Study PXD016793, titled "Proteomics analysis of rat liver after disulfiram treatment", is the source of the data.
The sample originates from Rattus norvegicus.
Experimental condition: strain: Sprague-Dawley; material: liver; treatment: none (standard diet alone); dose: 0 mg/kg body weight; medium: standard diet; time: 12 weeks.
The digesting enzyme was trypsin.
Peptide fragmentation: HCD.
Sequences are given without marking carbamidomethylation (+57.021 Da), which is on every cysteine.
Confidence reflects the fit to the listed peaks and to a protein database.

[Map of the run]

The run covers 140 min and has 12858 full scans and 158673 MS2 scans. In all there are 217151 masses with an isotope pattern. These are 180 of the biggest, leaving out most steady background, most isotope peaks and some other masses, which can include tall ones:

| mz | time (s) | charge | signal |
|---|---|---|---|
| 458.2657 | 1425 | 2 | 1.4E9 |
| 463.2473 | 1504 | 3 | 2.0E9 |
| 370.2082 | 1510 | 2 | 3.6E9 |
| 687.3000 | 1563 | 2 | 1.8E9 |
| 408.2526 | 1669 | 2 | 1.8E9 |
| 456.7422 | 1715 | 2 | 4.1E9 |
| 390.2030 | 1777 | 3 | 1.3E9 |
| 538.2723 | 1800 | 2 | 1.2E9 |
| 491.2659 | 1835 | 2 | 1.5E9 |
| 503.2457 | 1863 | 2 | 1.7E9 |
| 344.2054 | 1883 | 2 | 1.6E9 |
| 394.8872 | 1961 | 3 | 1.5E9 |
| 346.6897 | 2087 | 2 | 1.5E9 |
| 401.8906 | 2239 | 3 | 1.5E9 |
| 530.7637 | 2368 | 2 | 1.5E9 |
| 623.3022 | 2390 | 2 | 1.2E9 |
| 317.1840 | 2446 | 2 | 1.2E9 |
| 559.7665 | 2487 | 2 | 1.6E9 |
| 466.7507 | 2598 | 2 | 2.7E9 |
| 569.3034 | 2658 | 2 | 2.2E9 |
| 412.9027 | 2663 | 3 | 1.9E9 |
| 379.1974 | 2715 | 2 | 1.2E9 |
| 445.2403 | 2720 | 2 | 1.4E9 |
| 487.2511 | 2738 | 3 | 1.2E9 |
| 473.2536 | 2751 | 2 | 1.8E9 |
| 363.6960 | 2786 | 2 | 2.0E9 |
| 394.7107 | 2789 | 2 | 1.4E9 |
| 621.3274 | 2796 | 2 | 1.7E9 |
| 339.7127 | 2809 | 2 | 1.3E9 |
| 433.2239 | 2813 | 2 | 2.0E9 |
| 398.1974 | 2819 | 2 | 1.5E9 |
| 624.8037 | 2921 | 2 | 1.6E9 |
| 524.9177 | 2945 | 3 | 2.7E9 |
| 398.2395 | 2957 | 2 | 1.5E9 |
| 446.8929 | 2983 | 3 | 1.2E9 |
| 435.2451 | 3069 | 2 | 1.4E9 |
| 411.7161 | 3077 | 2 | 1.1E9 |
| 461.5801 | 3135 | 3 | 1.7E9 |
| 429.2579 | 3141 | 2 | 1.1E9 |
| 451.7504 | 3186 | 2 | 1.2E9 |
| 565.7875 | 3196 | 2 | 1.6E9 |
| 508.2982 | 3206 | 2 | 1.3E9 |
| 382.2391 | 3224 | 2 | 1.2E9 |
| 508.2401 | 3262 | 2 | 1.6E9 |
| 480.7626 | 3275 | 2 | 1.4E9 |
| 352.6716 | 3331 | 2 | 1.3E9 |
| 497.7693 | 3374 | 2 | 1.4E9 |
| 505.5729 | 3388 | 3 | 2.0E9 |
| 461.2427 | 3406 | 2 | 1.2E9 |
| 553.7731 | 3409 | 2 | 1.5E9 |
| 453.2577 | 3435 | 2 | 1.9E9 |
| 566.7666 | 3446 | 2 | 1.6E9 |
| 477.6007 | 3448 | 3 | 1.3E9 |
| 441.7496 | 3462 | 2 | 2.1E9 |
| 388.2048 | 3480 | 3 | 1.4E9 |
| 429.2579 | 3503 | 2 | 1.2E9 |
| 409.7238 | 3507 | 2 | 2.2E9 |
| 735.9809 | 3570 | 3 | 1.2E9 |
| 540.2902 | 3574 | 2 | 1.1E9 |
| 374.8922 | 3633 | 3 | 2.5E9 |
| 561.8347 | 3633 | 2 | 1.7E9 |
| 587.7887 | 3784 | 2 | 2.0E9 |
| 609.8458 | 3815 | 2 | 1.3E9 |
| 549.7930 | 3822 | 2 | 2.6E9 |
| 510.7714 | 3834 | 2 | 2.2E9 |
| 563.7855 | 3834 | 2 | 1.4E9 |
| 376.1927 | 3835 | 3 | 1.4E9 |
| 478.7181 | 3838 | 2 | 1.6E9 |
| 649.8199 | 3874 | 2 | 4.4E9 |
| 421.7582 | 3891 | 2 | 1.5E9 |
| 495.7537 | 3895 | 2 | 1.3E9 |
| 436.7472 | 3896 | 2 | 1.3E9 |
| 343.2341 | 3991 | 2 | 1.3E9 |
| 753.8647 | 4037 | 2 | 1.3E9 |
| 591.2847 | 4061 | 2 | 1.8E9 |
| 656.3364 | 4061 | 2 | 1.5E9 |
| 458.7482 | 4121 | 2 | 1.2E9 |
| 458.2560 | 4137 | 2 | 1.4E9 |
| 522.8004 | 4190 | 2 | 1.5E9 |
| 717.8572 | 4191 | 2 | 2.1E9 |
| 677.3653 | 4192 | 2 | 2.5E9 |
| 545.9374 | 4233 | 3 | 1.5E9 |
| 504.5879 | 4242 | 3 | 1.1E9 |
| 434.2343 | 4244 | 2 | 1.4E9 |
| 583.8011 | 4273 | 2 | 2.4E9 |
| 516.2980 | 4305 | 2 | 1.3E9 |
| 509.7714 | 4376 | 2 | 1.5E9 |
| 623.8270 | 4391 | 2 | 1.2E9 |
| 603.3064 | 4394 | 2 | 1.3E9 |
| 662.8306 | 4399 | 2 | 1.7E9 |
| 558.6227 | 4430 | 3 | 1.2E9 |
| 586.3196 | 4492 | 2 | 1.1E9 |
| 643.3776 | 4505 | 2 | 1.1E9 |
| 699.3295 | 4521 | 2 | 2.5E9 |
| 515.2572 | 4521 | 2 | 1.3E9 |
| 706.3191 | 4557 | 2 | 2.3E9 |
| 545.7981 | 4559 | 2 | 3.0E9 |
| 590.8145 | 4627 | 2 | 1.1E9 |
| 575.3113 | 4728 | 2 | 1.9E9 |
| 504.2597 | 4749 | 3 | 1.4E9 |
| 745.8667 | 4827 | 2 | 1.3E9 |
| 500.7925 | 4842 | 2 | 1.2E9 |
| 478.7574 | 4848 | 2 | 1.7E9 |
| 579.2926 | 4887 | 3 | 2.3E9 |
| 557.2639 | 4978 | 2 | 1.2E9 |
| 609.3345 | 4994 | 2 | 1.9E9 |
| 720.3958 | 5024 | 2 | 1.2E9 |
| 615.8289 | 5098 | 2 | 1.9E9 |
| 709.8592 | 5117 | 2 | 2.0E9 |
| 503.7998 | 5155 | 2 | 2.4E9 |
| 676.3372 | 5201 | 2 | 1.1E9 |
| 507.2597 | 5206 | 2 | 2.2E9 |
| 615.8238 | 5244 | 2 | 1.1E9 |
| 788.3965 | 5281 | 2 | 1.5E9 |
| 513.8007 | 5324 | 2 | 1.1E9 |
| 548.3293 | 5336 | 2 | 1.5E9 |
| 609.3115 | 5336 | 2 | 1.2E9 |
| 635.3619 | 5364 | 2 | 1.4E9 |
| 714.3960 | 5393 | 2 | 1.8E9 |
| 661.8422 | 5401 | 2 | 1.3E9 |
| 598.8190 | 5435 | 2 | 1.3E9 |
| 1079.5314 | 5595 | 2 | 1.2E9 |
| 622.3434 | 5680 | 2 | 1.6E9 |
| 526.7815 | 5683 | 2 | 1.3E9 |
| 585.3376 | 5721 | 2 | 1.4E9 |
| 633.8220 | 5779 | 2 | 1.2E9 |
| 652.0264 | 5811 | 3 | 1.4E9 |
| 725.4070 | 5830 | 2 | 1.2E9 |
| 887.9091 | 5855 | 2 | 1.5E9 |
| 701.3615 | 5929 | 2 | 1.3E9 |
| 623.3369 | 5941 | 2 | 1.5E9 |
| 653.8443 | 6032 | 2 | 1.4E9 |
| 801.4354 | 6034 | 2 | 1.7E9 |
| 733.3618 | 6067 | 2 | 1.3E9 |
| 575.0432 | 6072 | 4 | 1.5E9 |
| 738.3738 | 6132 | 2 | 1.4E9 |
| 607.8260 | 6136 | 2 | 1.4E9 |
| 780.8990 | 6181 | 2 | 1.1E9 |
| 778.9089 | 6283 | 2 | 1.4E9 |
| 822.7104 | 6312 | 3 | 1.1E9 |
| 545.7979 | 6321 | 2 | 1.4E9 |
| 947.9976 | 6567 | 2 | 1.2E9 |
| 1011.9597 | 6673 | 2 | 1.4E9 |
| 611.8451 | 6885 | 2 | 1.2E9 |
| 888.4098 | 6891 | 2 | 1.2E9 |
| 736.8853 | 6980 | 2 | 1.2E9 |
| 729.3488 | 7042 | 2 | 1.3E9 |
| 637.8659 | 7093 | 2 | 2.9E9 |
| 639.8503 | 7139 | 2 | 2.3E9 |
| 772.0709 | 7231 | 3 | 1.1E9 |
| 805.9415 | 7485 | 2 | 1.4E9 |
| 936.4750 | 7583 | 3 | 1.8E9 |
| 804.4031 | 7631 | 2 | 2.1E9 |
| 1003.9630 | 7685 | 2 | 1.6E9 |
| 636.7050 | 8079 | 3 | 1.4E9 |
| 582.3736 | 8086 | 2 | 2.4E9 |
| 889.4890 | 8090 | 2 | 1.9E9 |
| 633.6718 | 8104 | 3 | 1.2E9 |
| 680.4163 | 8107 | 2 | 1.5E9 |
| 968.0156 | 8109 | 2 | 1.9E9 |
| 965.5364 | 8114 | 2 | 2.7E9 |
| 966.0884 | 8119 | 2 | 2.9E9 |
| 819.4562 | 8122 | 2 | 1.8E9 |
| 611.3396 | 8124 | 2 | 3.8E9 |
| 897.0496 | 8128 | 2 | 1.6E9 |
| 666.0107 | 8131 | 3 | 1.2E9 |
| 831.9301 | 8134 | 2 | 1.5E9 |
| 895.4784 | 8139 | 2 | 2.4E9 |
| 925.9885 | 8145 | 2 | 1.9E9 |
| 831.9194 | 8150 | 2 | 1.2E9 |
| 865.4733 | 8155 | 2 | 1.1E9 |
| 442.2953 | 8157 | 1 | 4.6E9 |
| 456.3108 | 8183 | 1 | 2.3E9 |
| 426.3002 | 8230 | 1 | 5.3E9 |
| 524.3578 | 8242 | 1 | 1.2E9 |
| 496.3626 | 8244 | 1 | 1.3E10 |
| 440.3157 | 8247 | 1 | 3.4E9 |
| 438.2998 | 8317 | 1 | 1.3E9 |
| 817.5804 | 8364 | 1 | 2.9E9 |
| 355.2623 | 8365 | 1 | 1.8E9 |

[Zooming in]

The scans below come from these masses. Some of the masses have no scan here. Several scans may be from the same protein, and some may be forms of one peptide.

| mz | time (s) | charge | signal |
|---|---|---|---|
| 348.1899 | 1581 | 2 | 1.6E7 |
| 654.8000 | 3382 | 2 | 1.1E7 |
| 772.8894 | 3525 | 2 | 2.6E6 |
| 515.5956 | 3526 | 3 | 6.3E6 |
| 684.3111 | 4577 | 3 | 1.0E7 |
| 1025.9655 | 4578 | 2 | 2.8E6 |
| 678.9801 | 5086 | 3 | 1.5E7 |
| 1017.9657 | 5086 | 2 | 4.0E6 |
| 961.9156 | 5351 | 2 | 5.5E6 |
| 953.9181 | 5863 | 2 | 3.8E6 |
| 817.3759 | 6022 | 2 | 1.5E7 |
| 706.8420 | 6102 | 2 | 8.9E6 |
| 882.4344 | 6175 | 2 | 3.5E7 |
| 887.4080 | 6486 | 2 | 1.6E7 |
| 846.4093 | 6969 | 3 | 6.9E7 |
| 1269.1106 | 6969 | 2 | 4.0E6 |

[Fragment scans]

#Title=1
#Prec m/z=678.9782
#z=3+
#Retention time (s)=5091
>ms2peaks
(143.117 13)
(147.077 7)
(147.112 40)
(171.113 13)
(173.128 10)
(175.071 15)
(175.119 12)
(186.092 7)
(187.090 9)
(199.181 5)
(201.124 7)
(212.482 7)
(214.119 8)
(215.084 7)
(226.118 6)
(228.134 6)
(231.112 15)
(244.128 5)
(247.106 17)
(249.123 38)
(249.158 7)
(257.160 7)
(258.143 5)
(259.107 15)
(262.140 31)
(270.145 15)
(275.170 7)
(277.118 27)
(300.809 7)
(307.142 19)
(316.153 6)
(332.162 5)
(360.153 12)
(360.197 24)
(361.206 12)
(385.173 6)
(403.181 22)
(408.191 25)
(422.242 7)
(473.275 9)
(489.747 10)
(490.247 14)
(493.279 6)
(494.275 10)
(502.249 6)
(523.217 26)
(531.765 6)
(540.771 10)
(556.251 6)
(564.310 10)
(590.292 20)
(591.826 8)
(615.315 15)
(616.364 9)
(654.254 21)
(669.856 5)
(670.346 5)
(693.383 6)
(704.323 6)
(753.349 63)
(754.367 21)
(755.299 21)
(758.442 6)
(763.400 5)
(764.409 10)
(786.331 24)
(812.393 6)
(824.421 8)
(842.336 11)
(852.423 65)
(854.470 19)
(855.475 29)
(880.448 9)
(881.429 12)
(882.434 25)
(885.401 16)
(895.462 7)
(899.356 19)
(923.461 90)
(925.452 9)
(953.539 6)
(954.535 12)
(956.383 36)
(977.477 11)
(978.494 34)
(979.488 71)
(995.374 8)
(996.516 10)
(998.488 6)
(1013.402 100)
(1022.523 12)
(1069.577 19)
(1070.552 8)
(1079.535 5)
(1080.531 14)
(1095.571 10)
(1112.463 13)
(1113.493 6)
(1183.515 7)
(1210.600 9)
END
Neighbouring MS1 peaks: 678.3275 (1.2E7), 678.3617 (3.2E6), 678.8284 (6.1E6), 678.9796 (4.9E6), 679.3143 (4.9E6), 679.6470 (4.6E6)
Peak identities: 147.112 -> y1, 214.119 -> int. VGG, 228.134 -> int. AVG, 257.160 -> b3, 307.142 -> y2, 408.191 -> y3, 523.217 -> y4, 531.765 -> b11-NH3++, 590.292 -> b6, 654.254 -> y5, 753.349 -> b7, 755.299 -> y6, 842.336 -> y7, 852.423 -> b8, 895.462 -> a9, 899.356 -> y8, 923.461 -> b9, 956.383 -> y9, 1013.402 -> y10, 1022.523 -> b10, 1112.463 -> y11, 1183.515 -> y12
Proposed peptide: KGAFDAYVAVGGGSTMDTCK (confidence 99%)
Source protein: Hydroxyacid-oxoacid transhydrogenase, mitochondrial (Adhfe1, Q4QQW3)

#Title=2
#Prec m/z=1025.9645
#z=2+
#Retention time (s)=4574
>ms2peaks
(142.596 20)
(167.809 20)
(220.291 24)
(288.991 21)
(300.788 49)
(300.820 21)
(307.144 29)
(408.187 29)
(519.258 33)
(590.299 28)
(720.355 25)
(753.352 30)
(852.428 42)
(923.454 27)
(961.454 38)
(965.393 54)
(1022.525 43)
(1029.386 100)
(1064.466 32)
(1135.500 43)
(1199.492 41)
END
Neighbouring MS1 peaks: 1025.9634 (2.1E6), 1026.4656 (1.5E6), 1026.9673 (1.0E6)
Against scan 1, this peptide measures about 16.00 Da heavier. Recurring here: that scan's b6, b7, b8, b9, b10, y2 and y3. Shifted by that mass: that scan's y10 to 1029.386, y12 to 1199.492.
Peak identities: 307.144 -> y2, 408.187 -> y3, 519.258 -> b5, 590.299 -> b6, 753.352 -> b7, 852.428 -> b8, 923.454 -> b9, 965.393 -> y10-CH4SO, 1022.525 -> b10, 1029.386 -> y10, 1064.466 -> y11-CH4SO, 1135.500 -> y12-CH4SO, 1199.492 -> y12
Proposed peptide: KGAFDAYVAVGGGSTM[Oxidation]DTCK (confidence 90%)
Source protein: Hydroxyacid-oxoacid transhydrogenase, mitochondrial (Adhfe1, Q4QQW3)

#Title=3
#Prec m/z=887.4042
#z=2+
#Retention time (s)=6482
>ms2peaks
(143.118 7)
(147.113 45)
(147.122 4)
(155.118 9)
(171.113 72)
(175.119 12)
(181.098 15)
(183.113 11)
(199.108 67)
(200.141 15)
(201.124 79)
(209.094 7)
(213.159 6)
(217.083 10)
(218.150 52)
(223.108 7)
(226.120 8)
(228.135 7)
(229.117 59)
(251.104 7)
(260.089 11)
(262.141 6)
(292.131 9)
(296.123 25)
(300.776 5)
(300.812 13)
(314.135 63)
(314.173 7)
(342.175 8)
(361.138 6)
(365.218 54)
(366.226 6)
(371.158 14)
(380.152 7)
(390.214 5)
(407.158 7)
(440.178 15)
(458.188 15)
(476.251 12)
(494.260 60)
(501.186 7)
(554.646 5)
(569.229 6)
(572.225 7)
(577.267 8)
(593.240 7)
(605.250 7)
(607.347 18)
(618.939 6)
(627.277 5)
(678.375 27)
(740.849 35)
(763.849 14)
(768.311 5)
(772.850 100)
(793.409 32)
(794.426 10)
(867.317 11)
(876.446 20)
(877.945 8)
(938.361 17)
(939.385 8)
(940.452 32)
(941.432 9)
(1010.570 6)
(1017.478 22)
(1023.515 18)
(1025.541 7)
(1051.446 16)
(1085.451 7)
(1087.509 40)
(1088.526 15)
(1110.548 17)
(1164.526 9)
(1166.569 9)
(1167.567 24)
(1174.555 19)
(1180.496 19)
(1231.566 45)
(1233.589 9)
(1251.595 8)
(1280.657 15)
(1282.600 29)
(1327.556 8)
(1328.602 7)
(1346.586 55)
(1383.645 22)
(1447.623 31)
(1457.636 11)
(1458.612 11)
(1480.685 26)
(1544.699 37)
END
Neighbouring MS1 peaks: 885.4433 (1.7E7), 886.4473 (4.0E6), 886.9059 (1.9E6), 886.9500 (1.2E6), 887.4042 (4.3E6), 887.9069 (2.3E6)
Peak identities: 147.113 -> y1, 171.113 -> int. PT-CO, 181.098 -> int. PT-H2O, 199.108 -> int. PT, 200.141 -> y2-H2O, 201.124 -> a2, 217.083 -> int. TD, 218.150 -> y2, 229.117 -> b2, 260.089 -> int. DGS, 292.131 -> int. GSF, 296.123 -> int. PTD-H2O, 314.135 -> int. PTD, 314.173 -> int. AIE, 365.218 -> y3, 371.158 -> int. PTDG, 407.158 -> int. DGSF, 458.188 -> int. PTDGS, 476.251 -> y4-H2O, 494.260 -> y4, 607.347 -> y5, 678.375 -> y6, 740.849 -> y14-CH4SO++, 763.849 -> y14-H2O++, 772.850 -> y14++, 793.409 -> y7, 876.446 -> y8-CH4SO, 940.452 -> y8, 1023.515 -> y9-CH4SO, 1087.509 -> y9, 1110.548 -> y10-CH4SO, 1167.567 -> y11-CH4SO, 1174.555 -> y10, 1231.566 -> y11, 1282.600 -> y12-CH4SO, 1328.602 -> y12-H2O, 1346.586 -> y12, 1383.645 -> y13-CH4SO, 1447.623 -> y13, 1480.685 -> y14-CH4SO, 1544.699 -> y14
Proposed peptide: VEPTDGSFM[Oxidation]DAIEFAK picked at isotope +1 (confidence 99%)
Source protein: Hydroxyacid-oxoacid transhydrogenase, mitochondrial (Adhfe1, Q4QQW3)

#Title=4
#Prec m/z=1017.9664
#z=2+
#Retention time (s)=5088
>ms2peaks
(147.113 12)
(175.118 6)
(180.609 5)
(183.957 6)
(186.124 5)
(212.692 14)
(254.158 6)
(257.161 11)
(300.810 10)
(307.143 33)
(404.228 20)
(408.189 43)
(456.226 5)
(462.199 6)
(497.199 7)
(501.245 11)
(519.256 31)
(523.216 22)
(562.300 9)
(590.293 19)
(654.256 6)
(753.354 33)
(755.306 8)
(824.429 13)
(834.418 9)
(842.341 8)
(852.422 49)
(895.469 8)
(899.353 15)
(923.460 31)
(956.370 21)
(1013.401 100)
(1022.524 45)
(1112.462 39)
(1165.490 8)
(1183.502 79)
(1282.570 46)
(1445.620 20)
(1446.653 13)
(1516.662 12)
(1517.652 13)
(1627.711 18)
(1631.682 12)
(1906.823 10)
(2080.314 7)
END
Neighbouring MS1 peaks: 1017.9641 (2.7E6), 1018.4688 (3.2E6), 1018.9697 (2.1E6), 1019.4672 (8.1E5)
The same neutral mass as scan 1, in a different charge state and at about the same time. Recurring here: that scan's y5, y6, y7, y8, y9, y10, y11 and y12.
Peak identities: 147.113 -> y1, 186.124 -> b2, 257.161 -> b3, 307.143 -> y2, 404.228 -> b4, 408.189 -> y3, 497.199 -> int. FDAY, 501.245 -> b5-H2O, 519.256 -> b5, 523.216 -> y4, 562.300 -> a6, 590.293 -> b6, 654.256 -> y5, 753.354 -> b7, 755.306 -> y6, 824.429 -> a8, 834.418 -> b8-H2O, 842.341 -> y7, 852.422 -> b8, 895.469 -> a9, 899.353 -> y8, 923.460 -> b9, 956.370 -> y9, 1013.401 -> y10, 1022.524 -> b10, 1112.462 -> y11, 1165.490 -> y12-H2O, 1183.502 -> y12, 1282.570 -> y13, 1445.620 -> y14, 1516.662 -> y15, 1517.652 -> y15 13C, 1627.711 -> b17, 1631.682 -> y16, 1906.823 -> y19
Proposed peptide: KGAFDAYVAVGGGSTMDTCK (confidence 99%)
Source protein: Hydroxyacid-oxoacid transhydrogenase, mitochondrial (Adhfe1, Q4QQW3)

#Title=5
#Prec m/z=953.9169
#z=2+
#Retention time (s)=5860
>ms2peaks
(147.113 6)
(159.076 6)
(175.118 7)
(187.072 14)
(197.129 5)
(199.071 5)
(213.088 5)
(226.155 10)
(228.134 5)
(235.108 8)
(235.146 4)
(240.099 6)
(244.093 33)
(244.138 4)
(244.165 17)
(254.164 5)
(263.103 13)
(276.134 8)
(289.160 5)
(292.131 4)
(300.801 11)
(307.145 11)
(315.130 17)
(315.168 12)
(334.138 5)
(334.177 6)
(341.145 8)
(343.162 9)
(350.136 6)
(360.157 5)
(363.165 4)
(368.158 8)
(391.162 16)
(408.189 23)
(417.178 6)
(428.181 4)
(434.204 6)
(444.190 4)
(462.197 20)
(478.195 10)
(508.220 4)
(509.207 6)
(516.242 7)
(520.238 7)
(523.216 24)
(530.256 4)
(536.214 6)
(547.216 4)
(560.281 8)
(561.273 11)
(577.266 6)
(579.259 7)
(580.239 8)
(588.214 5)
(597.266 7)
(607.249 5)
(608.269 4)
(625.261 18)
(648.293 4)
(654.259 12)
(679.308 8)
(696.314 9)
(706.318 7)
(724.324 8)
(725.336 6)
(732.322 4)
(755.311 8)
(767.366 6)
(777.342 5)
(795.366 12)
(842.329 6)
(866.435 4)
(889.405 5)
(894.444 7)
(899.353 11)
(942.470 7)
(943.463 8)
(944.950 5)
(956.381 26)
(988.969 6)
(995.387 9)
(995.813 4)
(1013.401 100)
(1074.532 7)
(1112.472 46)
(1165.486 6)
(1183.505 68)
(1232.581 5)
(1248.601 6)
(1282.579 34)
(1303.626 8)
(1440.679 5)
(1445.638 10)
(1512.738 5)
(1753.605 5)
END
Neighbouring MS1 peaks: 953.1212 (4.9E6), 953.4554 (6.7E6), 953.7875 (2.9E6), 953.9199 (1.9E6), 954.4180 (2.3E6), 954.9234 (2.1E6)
Against scan 1, this peptide measures about 128.09 Da lighter. The peaks in common include that scan's y5, y6, y7, y8, y9, y10, y11 and y12. Moved by the same mass: that scan's b6 to 462.197 (b5 here), b7 to 625.261 (b6 here), b8 to 724.324 (b7 here), b9 to 795.366 (b8 here), b10 to 894.444 (b9 here).
Peak identities: 147.113 -> y1, 228.134 -> int. AVG, 235.108 -> int. AY, 263.103 -> int. FD, 276.134 -> b3, 307.145 -> y2, 334.138 -> int. AFD, 334.177 -> int. AYV, 350.136 -> int. DAY, 363.165 -> a4, 391.162 -> b4, 408.189 -> y3, 434.204 -> a5, 444.190 -> b5-H2O, 462.197 -> b5, 523.216 -> y4, 597.266 -> a6, 607.249 -> b6-H2O, 625.261 -> b6, 654.259 -> y5, 706.318 -> b7-H2O, 724.324 -> b7, 755.311 -> y6, 795.366 -> b8, 842.329 -> y7, 866.435 -> a9, 894.444 -> b9, 899.353 -> y8, 956.381 -> y9, 995.387 -> y10-H2O, 1013.401 -> y10, 1112.472 -> y11, 1165.486 -> y12-H2O, 1183.505 -> y12, 1282.579 -> y13, 1445.638 -> y14
Proposed peptide: GAFDAYVAVGGGSTMDTCK (confidence 99%)
Source protein: Hydroxyacid-oxoacid transhydrogenase, mitochondrial (Adhfe1, Q4QQW3)
Looks chimeric with: DAGVSPDQISYVNAHATSTPLGDAAENR (3+), giving 175.118 -> y1, 187.072 -> b2, 244.093 -> b3, 289.160 -> y2, 343.162 -> b4, 560.281 -> y5, 732.322 -> y7, 1232.581 -> b12

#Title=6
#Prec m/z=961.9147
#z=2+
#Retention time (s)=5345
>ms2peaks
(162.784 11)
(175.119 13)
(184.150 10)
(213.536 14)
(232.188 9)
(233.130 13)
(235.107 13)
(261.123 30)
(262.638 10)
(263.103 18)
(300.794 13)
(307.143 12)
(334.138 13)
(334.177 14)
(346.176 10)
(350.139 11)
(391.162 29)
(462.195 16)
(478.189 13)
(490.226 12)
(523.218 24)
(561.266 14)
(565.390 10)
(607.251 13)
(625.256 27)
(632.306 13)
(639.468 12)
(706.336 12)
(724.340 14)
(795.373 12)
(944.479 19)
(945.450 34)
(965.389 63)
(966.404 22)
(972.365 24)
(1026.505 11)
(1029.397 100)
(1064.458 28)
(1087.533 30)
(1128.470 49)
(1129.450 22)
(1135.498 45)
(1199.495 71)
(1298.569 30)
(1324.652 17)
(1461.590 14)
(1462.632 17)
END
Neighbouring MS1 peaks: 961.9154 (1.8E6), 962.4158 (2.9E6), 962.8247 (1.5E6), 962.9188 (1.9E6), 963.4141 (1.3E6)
Against scan 5, the neutral mass is about 16.00 Da heavier. The peaks in common include that scan's b4, b5, b6, b7, b8, y2 and y4. Shifted by that mass: that scan's y9 to 972.365, y10 to 1029.397, y11 to 1128.470, y12 to 1199.495, y13 to 1298.569.
Peak identities: 235.107 -> int. AY, 263.103 -> int. FD, 307.143 -> y2, 334.138 -> int. AFD, 334.177 -> int. AYV, 391.162 -> b4, 462.195 -> b5, 523.218 -> y4, 607.251 -> b6-H2O, 625.256 -> b6, 724.340 -> b7, 795.373 -> b8, 972.365 -> y9, 1029.397 -> y10, 1128.470 -> y11, 1135.498 -> y12-CH4SO, 1199.495 -> y12, 1298.569 -> y13
Proposed peptide: GAFDAYVAVGGGSTM[Oxidation]DTCK (confidence 99%)
Source protein: Hydroxyacid-oxoacid transhydrogenase, mitochondrial (Adhfe1, Q4QQW3)

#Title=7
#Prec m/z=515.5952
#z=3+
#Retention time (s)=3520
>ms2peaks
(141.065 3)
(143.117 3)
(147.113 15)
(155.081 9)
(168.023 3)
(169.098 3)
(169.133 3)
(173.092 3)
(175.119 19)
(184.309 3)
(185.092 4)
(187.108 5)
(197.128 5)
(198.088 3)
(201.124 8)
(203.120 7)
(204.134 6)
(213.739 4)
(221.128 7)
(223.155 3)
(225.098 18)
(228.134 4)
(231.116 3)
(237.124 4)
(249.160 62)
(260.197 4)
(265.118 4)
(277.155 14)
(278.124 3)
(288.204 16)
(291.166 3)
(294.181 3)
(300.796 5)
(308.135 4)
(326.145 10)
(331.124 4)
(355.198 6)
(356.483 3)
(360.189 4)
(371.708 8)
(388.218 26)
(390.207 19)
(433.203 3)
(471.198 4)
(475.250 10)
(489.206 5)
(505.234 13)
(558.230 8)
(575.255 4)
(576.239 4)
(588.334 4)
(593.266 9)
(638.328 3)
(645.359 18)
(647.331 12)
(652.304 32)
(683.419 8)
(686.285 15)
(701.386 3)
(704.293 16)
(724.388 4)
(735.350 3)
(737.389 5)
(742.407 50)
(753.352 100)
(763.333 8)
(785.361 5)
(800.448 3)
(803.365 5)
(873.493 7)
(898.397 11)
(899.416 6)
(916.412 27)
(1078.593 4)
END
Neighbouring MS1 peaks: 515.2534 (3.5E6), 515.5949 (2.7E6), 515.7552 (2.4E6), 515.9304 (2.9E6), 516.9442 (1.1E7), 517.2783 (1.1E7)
Peak identities: 147.113 -> y1, 187.108 -> y2-NH3, 204.134 -> y2, 225.098 -> b2, 291.166 -> y3, 308.135 -> b3-H2O, 326.145 -> b3, 355.198 -> int. PGLS, 371.708 -> y8++, 388.218 -> y4, 471.198 -> b4-H2O, 475.250 -> y5, 489.206 -> b4, 558.230 -> b5-H2O, 576.239 -> b5, 588.334 -> y6, 645.359 -> y7, 686.285 -> b6-H2O, 704.293 -> b6, 742.407 -> y8, 785.361 -> b7-H2O, 803.365 -> b7
Proposed peptide: SHTYSQVPGLSPSGK (confidence 99%)
Source protein: Hydroxyacid-oxoacid transhydrogenase, mitochondrial (Adhfe1, Q4QQW3)

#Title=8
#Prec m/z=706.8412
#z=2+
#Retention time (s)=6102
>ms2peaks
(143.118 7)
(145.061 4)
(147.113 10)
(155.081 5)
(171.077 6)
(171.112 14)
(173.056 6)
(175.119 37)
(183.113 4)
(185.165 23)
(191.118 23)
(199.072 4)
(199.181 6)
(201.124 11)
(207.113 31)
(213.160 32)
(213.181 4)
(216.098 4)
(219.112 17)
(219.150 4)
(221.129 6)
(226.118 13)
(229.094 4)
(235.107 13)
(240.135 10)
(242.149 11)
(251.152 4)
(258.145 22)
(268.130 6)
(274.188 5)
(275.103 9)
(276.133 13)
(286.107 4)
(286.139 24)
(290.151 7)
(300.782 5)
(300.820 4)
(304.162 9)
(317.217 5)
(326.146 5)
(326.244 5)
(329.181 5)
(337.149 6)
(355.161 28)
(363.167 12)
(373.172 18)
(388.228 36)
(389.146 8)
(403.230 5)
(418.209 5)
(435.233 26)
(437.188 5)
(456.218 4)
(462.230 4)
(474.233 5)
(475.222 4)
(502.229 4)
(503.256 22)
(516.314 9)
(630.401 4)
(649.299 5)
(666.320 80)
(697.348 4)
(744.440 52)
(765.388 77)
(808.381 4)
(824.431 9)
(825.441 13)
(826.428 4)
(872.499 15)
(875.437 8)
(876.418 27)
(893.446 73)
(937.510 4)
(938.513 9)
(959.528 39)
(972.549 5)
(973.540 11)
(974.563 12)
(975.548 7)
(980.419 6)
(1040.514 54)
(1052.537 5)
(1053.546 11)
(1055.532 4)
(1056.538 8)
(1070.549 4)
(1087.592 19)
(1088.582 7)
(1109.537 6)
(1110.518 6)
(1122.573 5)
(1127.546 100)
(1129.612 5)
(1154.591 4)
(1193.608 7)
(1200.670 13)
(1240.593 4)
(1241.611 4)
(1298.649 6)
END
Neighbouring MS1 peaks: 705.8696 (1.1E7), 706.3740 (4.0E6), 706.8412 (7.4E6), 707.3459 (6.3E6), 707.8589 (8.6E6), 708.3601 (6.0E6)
Peak identities: 143.118 -> int. GI-CO, 145.061 -> a2, 171.112 -> int. GI, 173.056 -> b2, 175.119 -> y1, 183.113 -> int. IS-H2O, 201.124 -> int. IS, 207.113 -> int. SF-CO, 235.107 -> int. SF, 258.145 -> a3, 268.130 -> b3-H2O, 274.188 -> y2, 276.133 -> int. FQ, 286.139 -> b3, 355.161 -> b4-H2O, 363.167 -> int. SFQ, 373.172 -> b4, 388.228 -> y3, 502.229 -> b5-H2O, 503.256 -> y4, 649.299 -> y5-NH3, 666.320 -> y5, 765.388 -> y6, 875.437 -> y7-H2O, 876.418 -> y7-NH3, 893.446 -> y7, 1040.514 -> y8, 1109.537 -> y9-H2O, 1110.518 -> y9-NH3, 1127.546 -> y9
Proposed peptide: N[Deamidated]GISFQVYDNVR (confidence 98%)
Source protein: Hydroxyacid-oxoacid transhydrogenase, mitochondrial (Adhfe1, Q4QQW3)

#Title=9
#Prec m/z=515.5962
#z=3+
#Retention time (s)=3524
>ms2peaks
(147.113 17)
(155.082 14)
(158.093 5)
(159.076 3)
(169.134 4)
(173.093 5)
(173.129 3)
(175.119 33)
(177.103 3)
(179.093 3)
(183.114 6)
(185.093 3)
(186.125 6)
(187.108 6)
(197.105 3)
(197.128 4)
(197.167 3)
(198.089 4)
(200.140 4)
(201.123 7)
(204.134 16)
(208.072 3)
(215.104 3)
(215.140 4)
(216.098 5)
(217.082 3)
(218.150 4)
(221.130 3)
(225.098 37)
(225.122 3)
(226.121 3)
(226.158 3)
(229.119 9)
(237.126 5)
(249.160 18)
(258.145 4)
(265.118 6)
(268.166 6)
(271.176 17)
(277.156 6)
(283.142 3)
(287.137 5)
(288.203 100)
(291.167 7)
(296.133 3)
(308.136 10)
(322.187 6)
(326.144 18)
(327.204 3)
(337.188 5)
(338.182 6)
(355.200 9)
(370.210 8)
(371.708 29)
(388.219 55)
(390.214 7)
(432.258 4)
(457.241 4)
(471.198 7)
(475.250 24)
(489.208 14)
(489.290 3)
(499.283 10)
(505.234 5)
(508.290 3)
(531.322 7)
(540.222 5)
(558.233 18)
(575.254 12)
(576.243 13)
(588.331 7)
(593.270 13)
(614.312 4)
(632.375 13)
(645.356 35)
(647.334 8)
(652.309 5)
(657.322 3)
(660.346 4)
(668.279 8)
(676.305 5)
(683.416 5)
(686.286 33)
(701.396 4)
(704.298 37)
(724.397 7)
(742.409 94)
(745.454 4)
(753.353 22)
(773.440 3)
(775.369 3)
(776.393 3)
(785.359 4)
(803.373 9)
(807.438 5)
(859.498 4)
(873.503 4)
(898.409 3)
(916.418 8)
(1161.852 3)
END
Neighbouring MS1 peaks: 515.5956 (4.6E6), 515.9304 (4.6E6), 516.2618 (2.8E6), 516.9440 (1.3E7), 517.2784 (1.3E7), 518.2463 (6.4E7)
The same precursor as scan 7 and at about the same time. The peaks in common include that scan's y2, y3, y4, y5, y6, y7, y8 and y8++.
Peak identities: 147.113 -> y1, 155.082 -> int. PG, 169.134 -> int. VP-CO, 173.129 -> int. LS-CO, 183.114 -> int. LS-H2O, 185.093 -> int. SP, 186.125 -> y2-H2O, 187.108 -> y2-NH3, 197.105 -> a2, 197.128 -> int. VP, 198.089 -> int. SQ-H2O, 201.123 -> int. LS, 204.134 -> y2, 216.098 -> int. SQ, 225.098 -> b2, 237.126 -> int. TY-CO, 258.145 -> int. GLS, 265.118 -> int. TY, 268.166 -> int. PGL, 291.167 -> y3, 308.136 -> b3-H2O, 326.144 -> b3, 355.200 -> int. PGLS, 370.210 -> y4-H2O, 371.708 -> y8++, 388.219 -> y4, 457.241 -> y5-H2O, 471.198 -> b4-H2O, 475.250 -> y5, 489.208 -> b4, 558.233 -> b5-H2O, 576.243 -> b5, 588.331 -> y6, 645.356 -> y7, 676.305 -> a6, 686.286 -> b6-H2O, 704.298 -> b6, 724.397 -> y8-H2O, 742.409 -> y8, 775.369 -> a7, 785.359 -> b7-H2O, 803.373 -> b7
Proposed peptide: SHTYSQVPGLSPSGK (confidence 99%)
Source protein: Hydroxyacid-oxoacid transhydrogenase, mitochondrial (Adhfe1, Q4QQW3)

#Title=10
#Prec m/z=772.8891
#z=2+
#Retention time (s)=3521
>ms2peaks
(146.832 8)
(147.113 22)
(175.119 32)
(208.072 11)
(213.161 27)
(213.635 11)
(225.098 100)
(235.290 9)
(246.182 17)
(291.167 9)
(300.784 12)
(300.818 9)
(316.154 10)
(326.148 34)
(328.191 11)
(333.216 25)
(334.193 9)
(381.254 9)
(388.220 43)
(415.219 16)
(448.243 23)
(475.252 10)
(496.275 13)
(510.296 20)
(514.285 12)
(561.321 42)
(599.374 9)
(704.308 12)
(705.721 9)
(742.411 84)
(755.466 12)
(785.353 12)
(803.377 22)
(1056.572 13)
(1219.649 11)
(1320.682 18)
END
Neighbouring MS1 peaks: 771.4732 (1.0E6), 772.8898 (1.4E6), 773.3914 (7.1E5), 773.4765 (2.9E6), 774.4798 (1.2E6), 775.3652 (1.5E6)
Same neutral mass as scan 7, in a different charge state and at about the same time. The peaks in common include scan 7's b3, b6, b7, y1, y3, y4, y5 and y8.
Peak identities: 147.113 -> y1, 225.098 -> b2, 291.167 -> y3, 326.148 -> b3, 388.220 -> y4, 475.252 -> y5, 704.308 -> b6, 742.411 -> y8, 785.353 -> b7-H2O, 803.377 -> b7, 1056.572 -> y11, 1219.649 -> y12, 1320.682 -> y13
Proposed peptide: SHTYSQVPGLSPSGK (confidence 99%)
Source protein: Hydroxyacid-oxoacid transhydrogenase, mitochondrial (Adhfe1, Q4QQW3)

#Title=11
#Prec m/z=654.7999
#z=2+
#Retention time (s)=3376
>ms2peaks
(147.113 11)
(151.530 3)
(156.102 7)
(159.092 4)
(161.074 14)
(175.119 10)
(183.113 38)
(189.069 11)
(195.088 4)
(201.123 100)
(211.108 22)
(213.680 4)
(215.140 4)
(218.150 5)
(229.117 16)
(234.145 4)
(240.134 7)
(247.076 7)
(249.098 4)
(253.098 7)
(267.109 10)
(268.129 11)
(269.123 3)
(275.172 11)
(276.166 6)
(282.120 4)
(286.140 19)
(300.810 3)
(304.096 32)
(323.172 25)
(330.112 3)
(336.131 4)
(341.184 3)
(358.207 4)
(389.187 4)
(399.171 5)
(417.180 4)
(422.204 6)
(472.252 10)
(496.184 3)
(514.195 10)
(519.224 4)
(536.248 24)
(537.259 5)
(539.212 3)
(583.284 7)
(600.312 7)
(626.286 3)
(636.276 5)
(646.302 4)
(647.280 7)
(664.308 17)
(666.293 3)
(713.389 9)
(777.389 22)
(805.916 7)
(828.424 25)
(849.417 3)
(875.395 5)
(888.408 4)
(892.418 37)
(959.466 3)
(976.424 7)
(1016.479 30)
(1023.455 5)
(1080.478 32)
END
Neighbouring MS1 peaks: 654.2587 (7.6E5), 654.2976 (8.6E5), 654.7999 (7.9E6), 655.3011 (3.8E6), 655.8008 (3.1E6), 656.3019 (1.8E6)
Peak identities: 147.113 -> y1, 161.074 -> int. GM-CO, 189.069 -> int. GM, 201.123 -> a2, 211.108 -> b2-H2O, 218.150 -> y2, 229.117 -> b2, 247.076 -> int. MD, 268.129 -> b3-H2O, 275.172 -> y3, 286.140 -> b3, 304.096 -> int. GMD, 358.207 -> y4-CH4SO, 389.187 -> a4, 399.171 -> b4-H2O, 417.180 -> b4, 422.204 -> y4, 472.252 -> y5-CH4SO, 514.195 -> b5-H2O, 519.224 -> y5-NH3, 536.248 -> y5, 600.312 -> y6-CH4SO, 647.280 -> y6-NH3, 664.308 -> y6, 713.389 -> y7-CH4SO, 777.389 -> y7, 828.424 -> y8-CH4SO, 875.395 -> y8-NH3, 892.418 -> y8, 959.466 -> y9-CH4SO, 1016.479 -> y10-CH4SO, 1023.455 -> y9, 1080.478 -> y10
Proposed peptide: EVGMDLQNM[Oxidation]GAK (confidence 99%)
Source protein: Hydroxyacid-oxoacid transhydrogenase, mitochondrial (Adhfe1, Q4QQW3)

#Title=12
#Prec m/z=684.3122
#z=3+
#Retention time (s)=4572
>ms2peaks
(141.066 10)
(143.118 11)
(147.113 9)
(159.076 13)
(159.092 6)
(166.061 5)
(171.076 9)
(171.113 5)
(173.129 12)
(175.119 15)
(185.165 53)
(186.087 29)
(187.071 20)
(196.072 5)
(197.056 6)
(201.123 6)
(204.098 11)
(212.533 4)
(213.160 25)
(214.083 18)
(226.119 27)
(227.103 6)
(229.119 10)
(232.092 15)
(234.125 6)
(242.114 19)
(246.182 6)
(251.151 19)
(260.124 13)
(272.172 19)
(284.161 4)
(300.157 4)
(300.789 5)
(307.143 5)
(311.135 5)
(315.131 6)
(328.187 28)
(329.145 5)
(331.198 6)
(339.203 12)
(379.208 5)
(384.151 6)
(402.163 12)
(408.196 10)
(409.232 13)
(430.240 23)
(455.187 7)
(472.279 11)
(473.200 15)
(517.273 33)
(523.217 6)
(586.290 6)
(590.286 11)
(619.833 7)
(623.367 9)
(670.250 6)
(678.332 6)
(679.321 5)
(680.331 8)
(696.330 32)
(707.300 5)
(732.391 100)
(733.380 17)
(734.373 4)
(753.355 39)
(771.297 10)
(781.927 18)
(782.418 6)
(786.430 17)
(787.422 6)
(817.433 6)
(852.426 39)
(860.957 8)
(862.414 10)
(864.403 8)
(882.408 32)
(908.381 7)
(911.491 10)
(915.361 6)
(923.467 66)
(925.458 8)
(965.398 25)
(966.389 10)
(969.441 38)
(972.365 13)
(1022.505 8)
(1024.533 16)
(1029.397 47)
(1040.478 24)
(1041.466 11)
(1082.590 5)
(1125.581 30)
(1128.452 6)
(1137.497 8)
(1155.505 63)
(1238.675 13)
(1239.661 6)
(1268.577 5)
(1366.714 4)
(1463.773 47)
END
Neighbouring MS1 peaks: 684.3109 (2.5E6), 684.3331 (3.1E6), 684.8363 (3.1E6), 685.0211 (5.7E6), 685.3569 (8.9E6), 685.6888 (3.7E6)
The same neutral mass as scan 2, at another charge and at about the same time. Recurring here: scan 2's b6, b7, b8, b9, y2, y3 and y10.
Peak identities: 147.113 -> y1, 307.143 -> y2, 408.196 -> y3, 523.217 -> y4, 590.286 -> b6, 670.250 -> y5, 707.300 -> y6-CH4SO, 753.355 -> b7, 771.297 -> y6, 852.426 -> b8, 908.381 -> y9-CH4SO, 915.361 -> y8, 923.467 -> b9, 965.398 -> y10-CH4SO, 972.365 -> y9, 1029.397 -> y10, 1128.452 -> y11
Proposed peptide: KGAFDAYVAVGGGSTM[Oxidation]DTCK (confidence 99%)
Source protein: Hydroxyacid-oxoacid transhydrogenase, mitochondrial (Adhfe1, Q4QQW3)

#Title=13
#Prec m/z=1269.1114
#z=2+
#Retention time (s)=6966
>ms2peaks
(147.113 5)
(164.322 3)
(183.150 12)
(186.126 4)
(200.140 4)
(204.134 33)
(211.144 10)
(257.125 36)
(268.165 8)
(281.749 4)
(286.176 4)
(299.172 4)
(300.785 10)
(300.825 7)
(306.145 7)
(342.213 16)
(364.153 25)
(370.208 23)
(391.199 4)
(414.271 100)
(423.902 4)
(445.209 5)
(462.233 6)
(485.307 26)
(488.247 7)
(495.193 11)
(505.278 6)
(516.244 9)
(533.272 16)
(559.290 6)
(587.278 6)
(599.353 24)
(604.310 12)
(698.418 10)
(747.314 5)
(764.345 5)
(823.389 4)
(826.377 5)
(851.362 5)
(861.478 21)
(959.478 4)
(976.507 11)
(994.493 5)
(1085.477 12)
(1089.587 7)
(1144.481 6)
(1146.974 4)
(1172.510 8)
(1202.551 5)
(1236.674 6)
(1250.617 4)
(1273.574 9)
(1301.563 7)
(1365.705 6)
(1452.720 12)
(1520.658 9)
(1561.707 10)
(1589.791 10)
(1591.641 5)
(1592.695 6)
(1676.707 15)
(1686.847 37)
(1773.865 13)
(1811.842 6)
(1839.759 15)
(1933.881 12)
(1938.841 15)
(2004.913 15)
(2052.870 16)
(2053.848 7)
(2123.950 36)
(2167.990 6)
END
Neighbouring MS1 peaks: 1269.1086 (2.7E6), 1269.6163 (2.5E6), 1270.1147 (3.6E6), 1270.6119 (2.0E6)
Peak identities: 147.113 -> y1, 183.150 -> int. PI-CO, 204.134 -> y2, 211.144 -> int. PI, 257.125 -> b3, 268.165 -> int. PIG, 299.172 -> int. ANL, 342.213 -> a4, 370.208 -> b4, 391.199 -> int. NLY, 414.271 -> y4, 462.233 -> int. ANLY, 485.307 -> y5, 505.278 -> a5, 516.244 -> b5-NH3, 533.272 -> b5, 587.278 -> b6-NH3, 599.353 -> y6, 604.310 -> b6, 698.418 -> y7, 747.314 -> b7-NH3, 764.345 -> b7, 851.362 -> b8, 861.478 -> y8, 959.478 -> y9-NH3, 976.507 -> y9, 1085.477 -> b10, 1089.587 -> y10, 1172.510 -> b11, 1236.674 -> y11, 1301.563 -> b12, 1365.705 -> y12, 1452.720 -> y13, 1561.707 -> b14, 1589.791 -> y14, 1676.707 -> b15, 1686.847 -> y15, 1773.865 -> y16, 1933.881 -> y17, 1938.841 -> b17, 2004.913 -> y18, 2123.950 -> b19, 2167.990 -> y19
Proposed peptide: AANLYACSPHSEFLDYVNAPIGK (confidence 99%)
Source protein: Hydroxyacid-oxoacid transhydrogenase, mitochondrial (Adhfe1, Q4QQW3)

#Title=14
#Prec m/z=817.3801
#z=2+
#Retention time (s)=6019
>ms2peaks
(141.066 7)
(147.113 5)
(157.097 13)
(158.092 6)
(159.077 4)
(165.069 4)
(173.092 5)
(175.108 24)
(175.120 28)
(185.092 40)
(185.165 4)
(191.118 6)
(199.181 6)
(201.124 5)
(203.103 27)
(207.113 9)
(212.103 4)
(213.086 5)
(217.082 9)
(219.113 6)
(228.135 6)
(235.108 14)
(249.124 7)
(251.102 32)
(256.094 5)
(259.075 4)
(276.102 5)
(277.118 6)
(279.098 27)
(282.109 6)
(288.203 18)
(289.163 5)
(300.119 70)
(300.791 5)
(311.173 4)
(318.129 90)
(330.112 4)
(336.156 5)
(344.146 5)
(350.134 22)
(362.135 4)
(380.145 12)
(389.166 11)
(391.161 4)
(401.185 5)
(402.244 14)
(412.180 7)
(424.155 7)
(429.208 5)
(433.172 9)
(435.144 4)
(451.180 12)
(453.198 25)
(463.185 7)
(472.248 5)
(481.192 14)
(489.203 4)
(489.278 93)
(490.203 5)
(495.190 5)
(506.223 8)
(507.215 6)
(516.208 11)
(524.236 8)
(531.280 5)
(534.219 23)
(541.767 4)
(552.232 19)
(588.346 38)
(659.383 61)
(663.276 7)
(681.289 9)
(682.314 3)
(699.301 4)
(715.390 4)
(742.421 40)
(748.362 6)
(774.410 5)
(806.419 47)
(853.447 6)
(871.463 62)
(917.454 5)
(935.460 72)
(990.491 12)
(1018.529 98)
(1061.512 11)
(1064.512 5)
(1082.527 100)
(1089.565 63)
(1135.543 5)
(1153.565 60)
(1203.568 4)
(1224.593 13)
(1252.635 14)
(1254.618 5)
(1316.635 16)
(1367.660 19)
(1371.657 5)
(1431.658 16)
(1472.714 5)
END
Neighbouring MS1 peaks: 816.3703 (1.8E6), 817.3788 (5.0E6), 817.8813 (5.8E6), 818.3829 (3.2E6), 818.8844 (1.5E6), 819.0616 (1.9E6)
Peak identities: 158.092 -> y1-NH3, 175.108 -> a2, 175.120 -> y1, 185.092 -> b2-H2O, 191.118 -> int. AF-CO, 203.103 -> b2, 207.113 -> int. YA-CO, 217.082 -> int. TD, 219.113 -> int. AF, 228.135 -> int. NI, 235.108 -> int. YA, 249.124 -> int. FE-CO, 251.102 -> int. DY-CO, 277.118 -> int. FE, 279.098 -> int. DY, 288.203 -> y2, 300.119 -> b3-H2O, 318.129 -> b3, 350.134 -> int. DYA, 362.135 -> int. TDY-H2O, 380.145 -> int. TDY, 402.244 -> y3, 424.155 -> int. FEM[Oxidation], 451.180 -> int. TDYA, 453.198 -> a4, 463.185 -> b4-H2O, 472.248 -> y4-NH3, 481.192 -> b4, 489.278 -> y4, 495.190 -> int. AFEM[Oxidation], 524.236 -> a5, 534.219 -> b5-H2O, 541.767 -> y9++, 552.232 -> b5, 588.346 -> y5, 659.383 -> y6, 681.289 -> b6-H2O, 699.301 -> b6, 742.421 -> y7-CH4SO, 806.419 -> y7, 871.463 -> y8-CH4SO, 917.454 -> y8-H2O, 935.460 -> y8, 1018.529 -> y9-CH4SO, 1064.512 -> y9-H2O, 1082.527 -> y9, 1089.565 -> y10-CH4SO, 1153.565 -> y10, 1252.635 -> y11-CH4SO, 1316.635 -> y11, 1367.660 -> y12-CH4SO, 1431.658 -> y12
Proposed peptide: TTDYAFEM[Oxidation]AVSNIR (confidence 99%)
Source protein: Hydroxyacid-oxoacid transhydrogenase, mitochondrial (Adhfe1, Q4QQW3)

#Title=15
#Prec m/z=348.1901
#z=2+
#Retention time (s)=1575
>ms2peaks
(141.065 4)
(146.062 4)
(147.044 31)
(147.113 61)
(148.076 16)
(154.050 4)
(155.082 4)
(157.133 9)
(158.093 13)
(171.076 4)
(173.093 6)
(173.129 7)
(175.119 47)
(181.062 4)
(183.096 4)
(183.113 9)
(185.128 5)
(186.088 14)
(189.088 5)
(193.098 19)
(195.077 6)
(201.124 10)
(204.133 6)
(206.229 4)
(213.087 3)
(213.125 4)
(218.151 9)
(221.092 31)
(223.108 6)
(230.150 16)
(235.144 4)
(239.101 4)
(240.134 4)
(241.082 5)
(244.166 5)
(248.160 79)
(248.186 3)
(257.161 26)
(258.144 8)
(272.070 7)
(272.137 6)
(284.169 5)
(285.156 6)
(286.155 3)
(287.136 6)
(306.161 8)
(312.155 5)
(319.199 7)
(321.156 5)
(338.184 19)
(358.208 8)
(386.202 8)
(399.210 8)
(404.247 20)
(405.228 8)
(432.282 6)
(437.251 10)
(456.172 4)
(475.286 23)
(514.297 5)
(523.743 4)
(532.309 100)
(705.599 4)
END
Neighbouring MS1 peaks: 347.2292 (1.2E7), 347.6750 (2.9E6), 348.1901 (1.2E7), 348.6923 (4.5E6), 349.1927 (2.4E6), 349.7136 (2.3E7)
Peak identities: 147.113 -> y1, 173.129 -> int. VT-CO, 183.113 -> int. VT-H2O, 186.088 -> int. GAG, 193.098 -> a2, 201.124 -> int. VT, 221.092 -> b2, 230.150 -> y2-H2O, 248.160 -> y2, 258.144 -> y6-NH3++, 285.156 -> int. GAGV, 404.247 -> y4, 475.286 -> y5, 514.297 -> y6-H2O, 532.309 -> y6
Proposed peptide: YGAGVTK (confidence 75%) / something else (confidence 25%)
Source protein: Hydroxyacid-oxoacid transhydrogenase, mitochondrial (Adhfe1, Q4QQW3), if the peptide is right

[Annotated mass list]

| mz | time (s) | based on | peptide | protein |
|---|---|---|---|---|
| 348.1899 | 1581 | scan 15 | YGAGVTK (uncertain) | Adhfe1, if the peptide is right |
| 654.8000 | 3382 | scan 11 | EVGMDLQNM[Oxidation]GAK | Adhfe1 |
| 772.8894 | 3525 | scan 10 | SHTYSQVPGLSPSGK | Adhfe1 |
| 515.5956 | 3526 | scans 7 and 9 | SHTYSQVPGLSPSGK | Adhfe1 |
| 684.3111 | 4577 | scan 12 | KGAFDAYVAVGGGSTM[Oxidation]DTCK | Adhfe1 |
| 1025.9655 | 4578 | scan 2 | KGAFDAYVAVGGGSTM[Oxidation]DTCK | Adhfe1 |
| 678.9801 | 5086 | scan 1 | KGAFDAYVAVGGGSTMDTCK | Adhfe1 |
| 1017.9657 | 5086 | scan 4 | KGAFDAYVAVGGGSTMDTCK | Adhfe1 |
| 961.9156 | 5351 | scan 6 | GAFDAYVAVGGGSTM[Oxidation]DTCK | Adhfe1 |
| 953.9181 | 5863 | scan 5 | GAFDAYVAVGGGSTMDTCK | Adhfe1 |
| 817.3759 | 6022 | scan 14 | TTDYAFEM[Oxidation]AVSNIR | Adhfe1 |
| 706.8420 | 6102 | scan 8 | N[Deamidated]GISFQVYDNVR | Adhfe1 |
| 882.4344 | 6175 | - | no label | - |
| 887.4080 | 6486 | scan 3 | VEPTDGSFM[Oxidation]DAIEFAK picked at isotope +1 | Adhfe1 |
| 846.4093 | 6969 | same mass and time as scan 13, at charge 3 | AANLYACSPHSEFLDYVNAPIGK | Adhfe1 |
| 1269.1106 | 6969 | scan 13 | AANLYACSPHSEFLDYVNAPIGK | Adhfe1 |

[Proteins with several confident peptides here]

- Scans 1, 2, 3, 4, 5, 6, 7, 8, 9, 10, 11, 12, 13 and 14: 8 peptides of Hydroxyacid-oxoacid transhydrogenase, mitochondrial (Adhfe1, Q4QQW3). These scans cover residues 27-55, 63-74 and 100-170 of its 467 residues. Scan 15 may belong here too.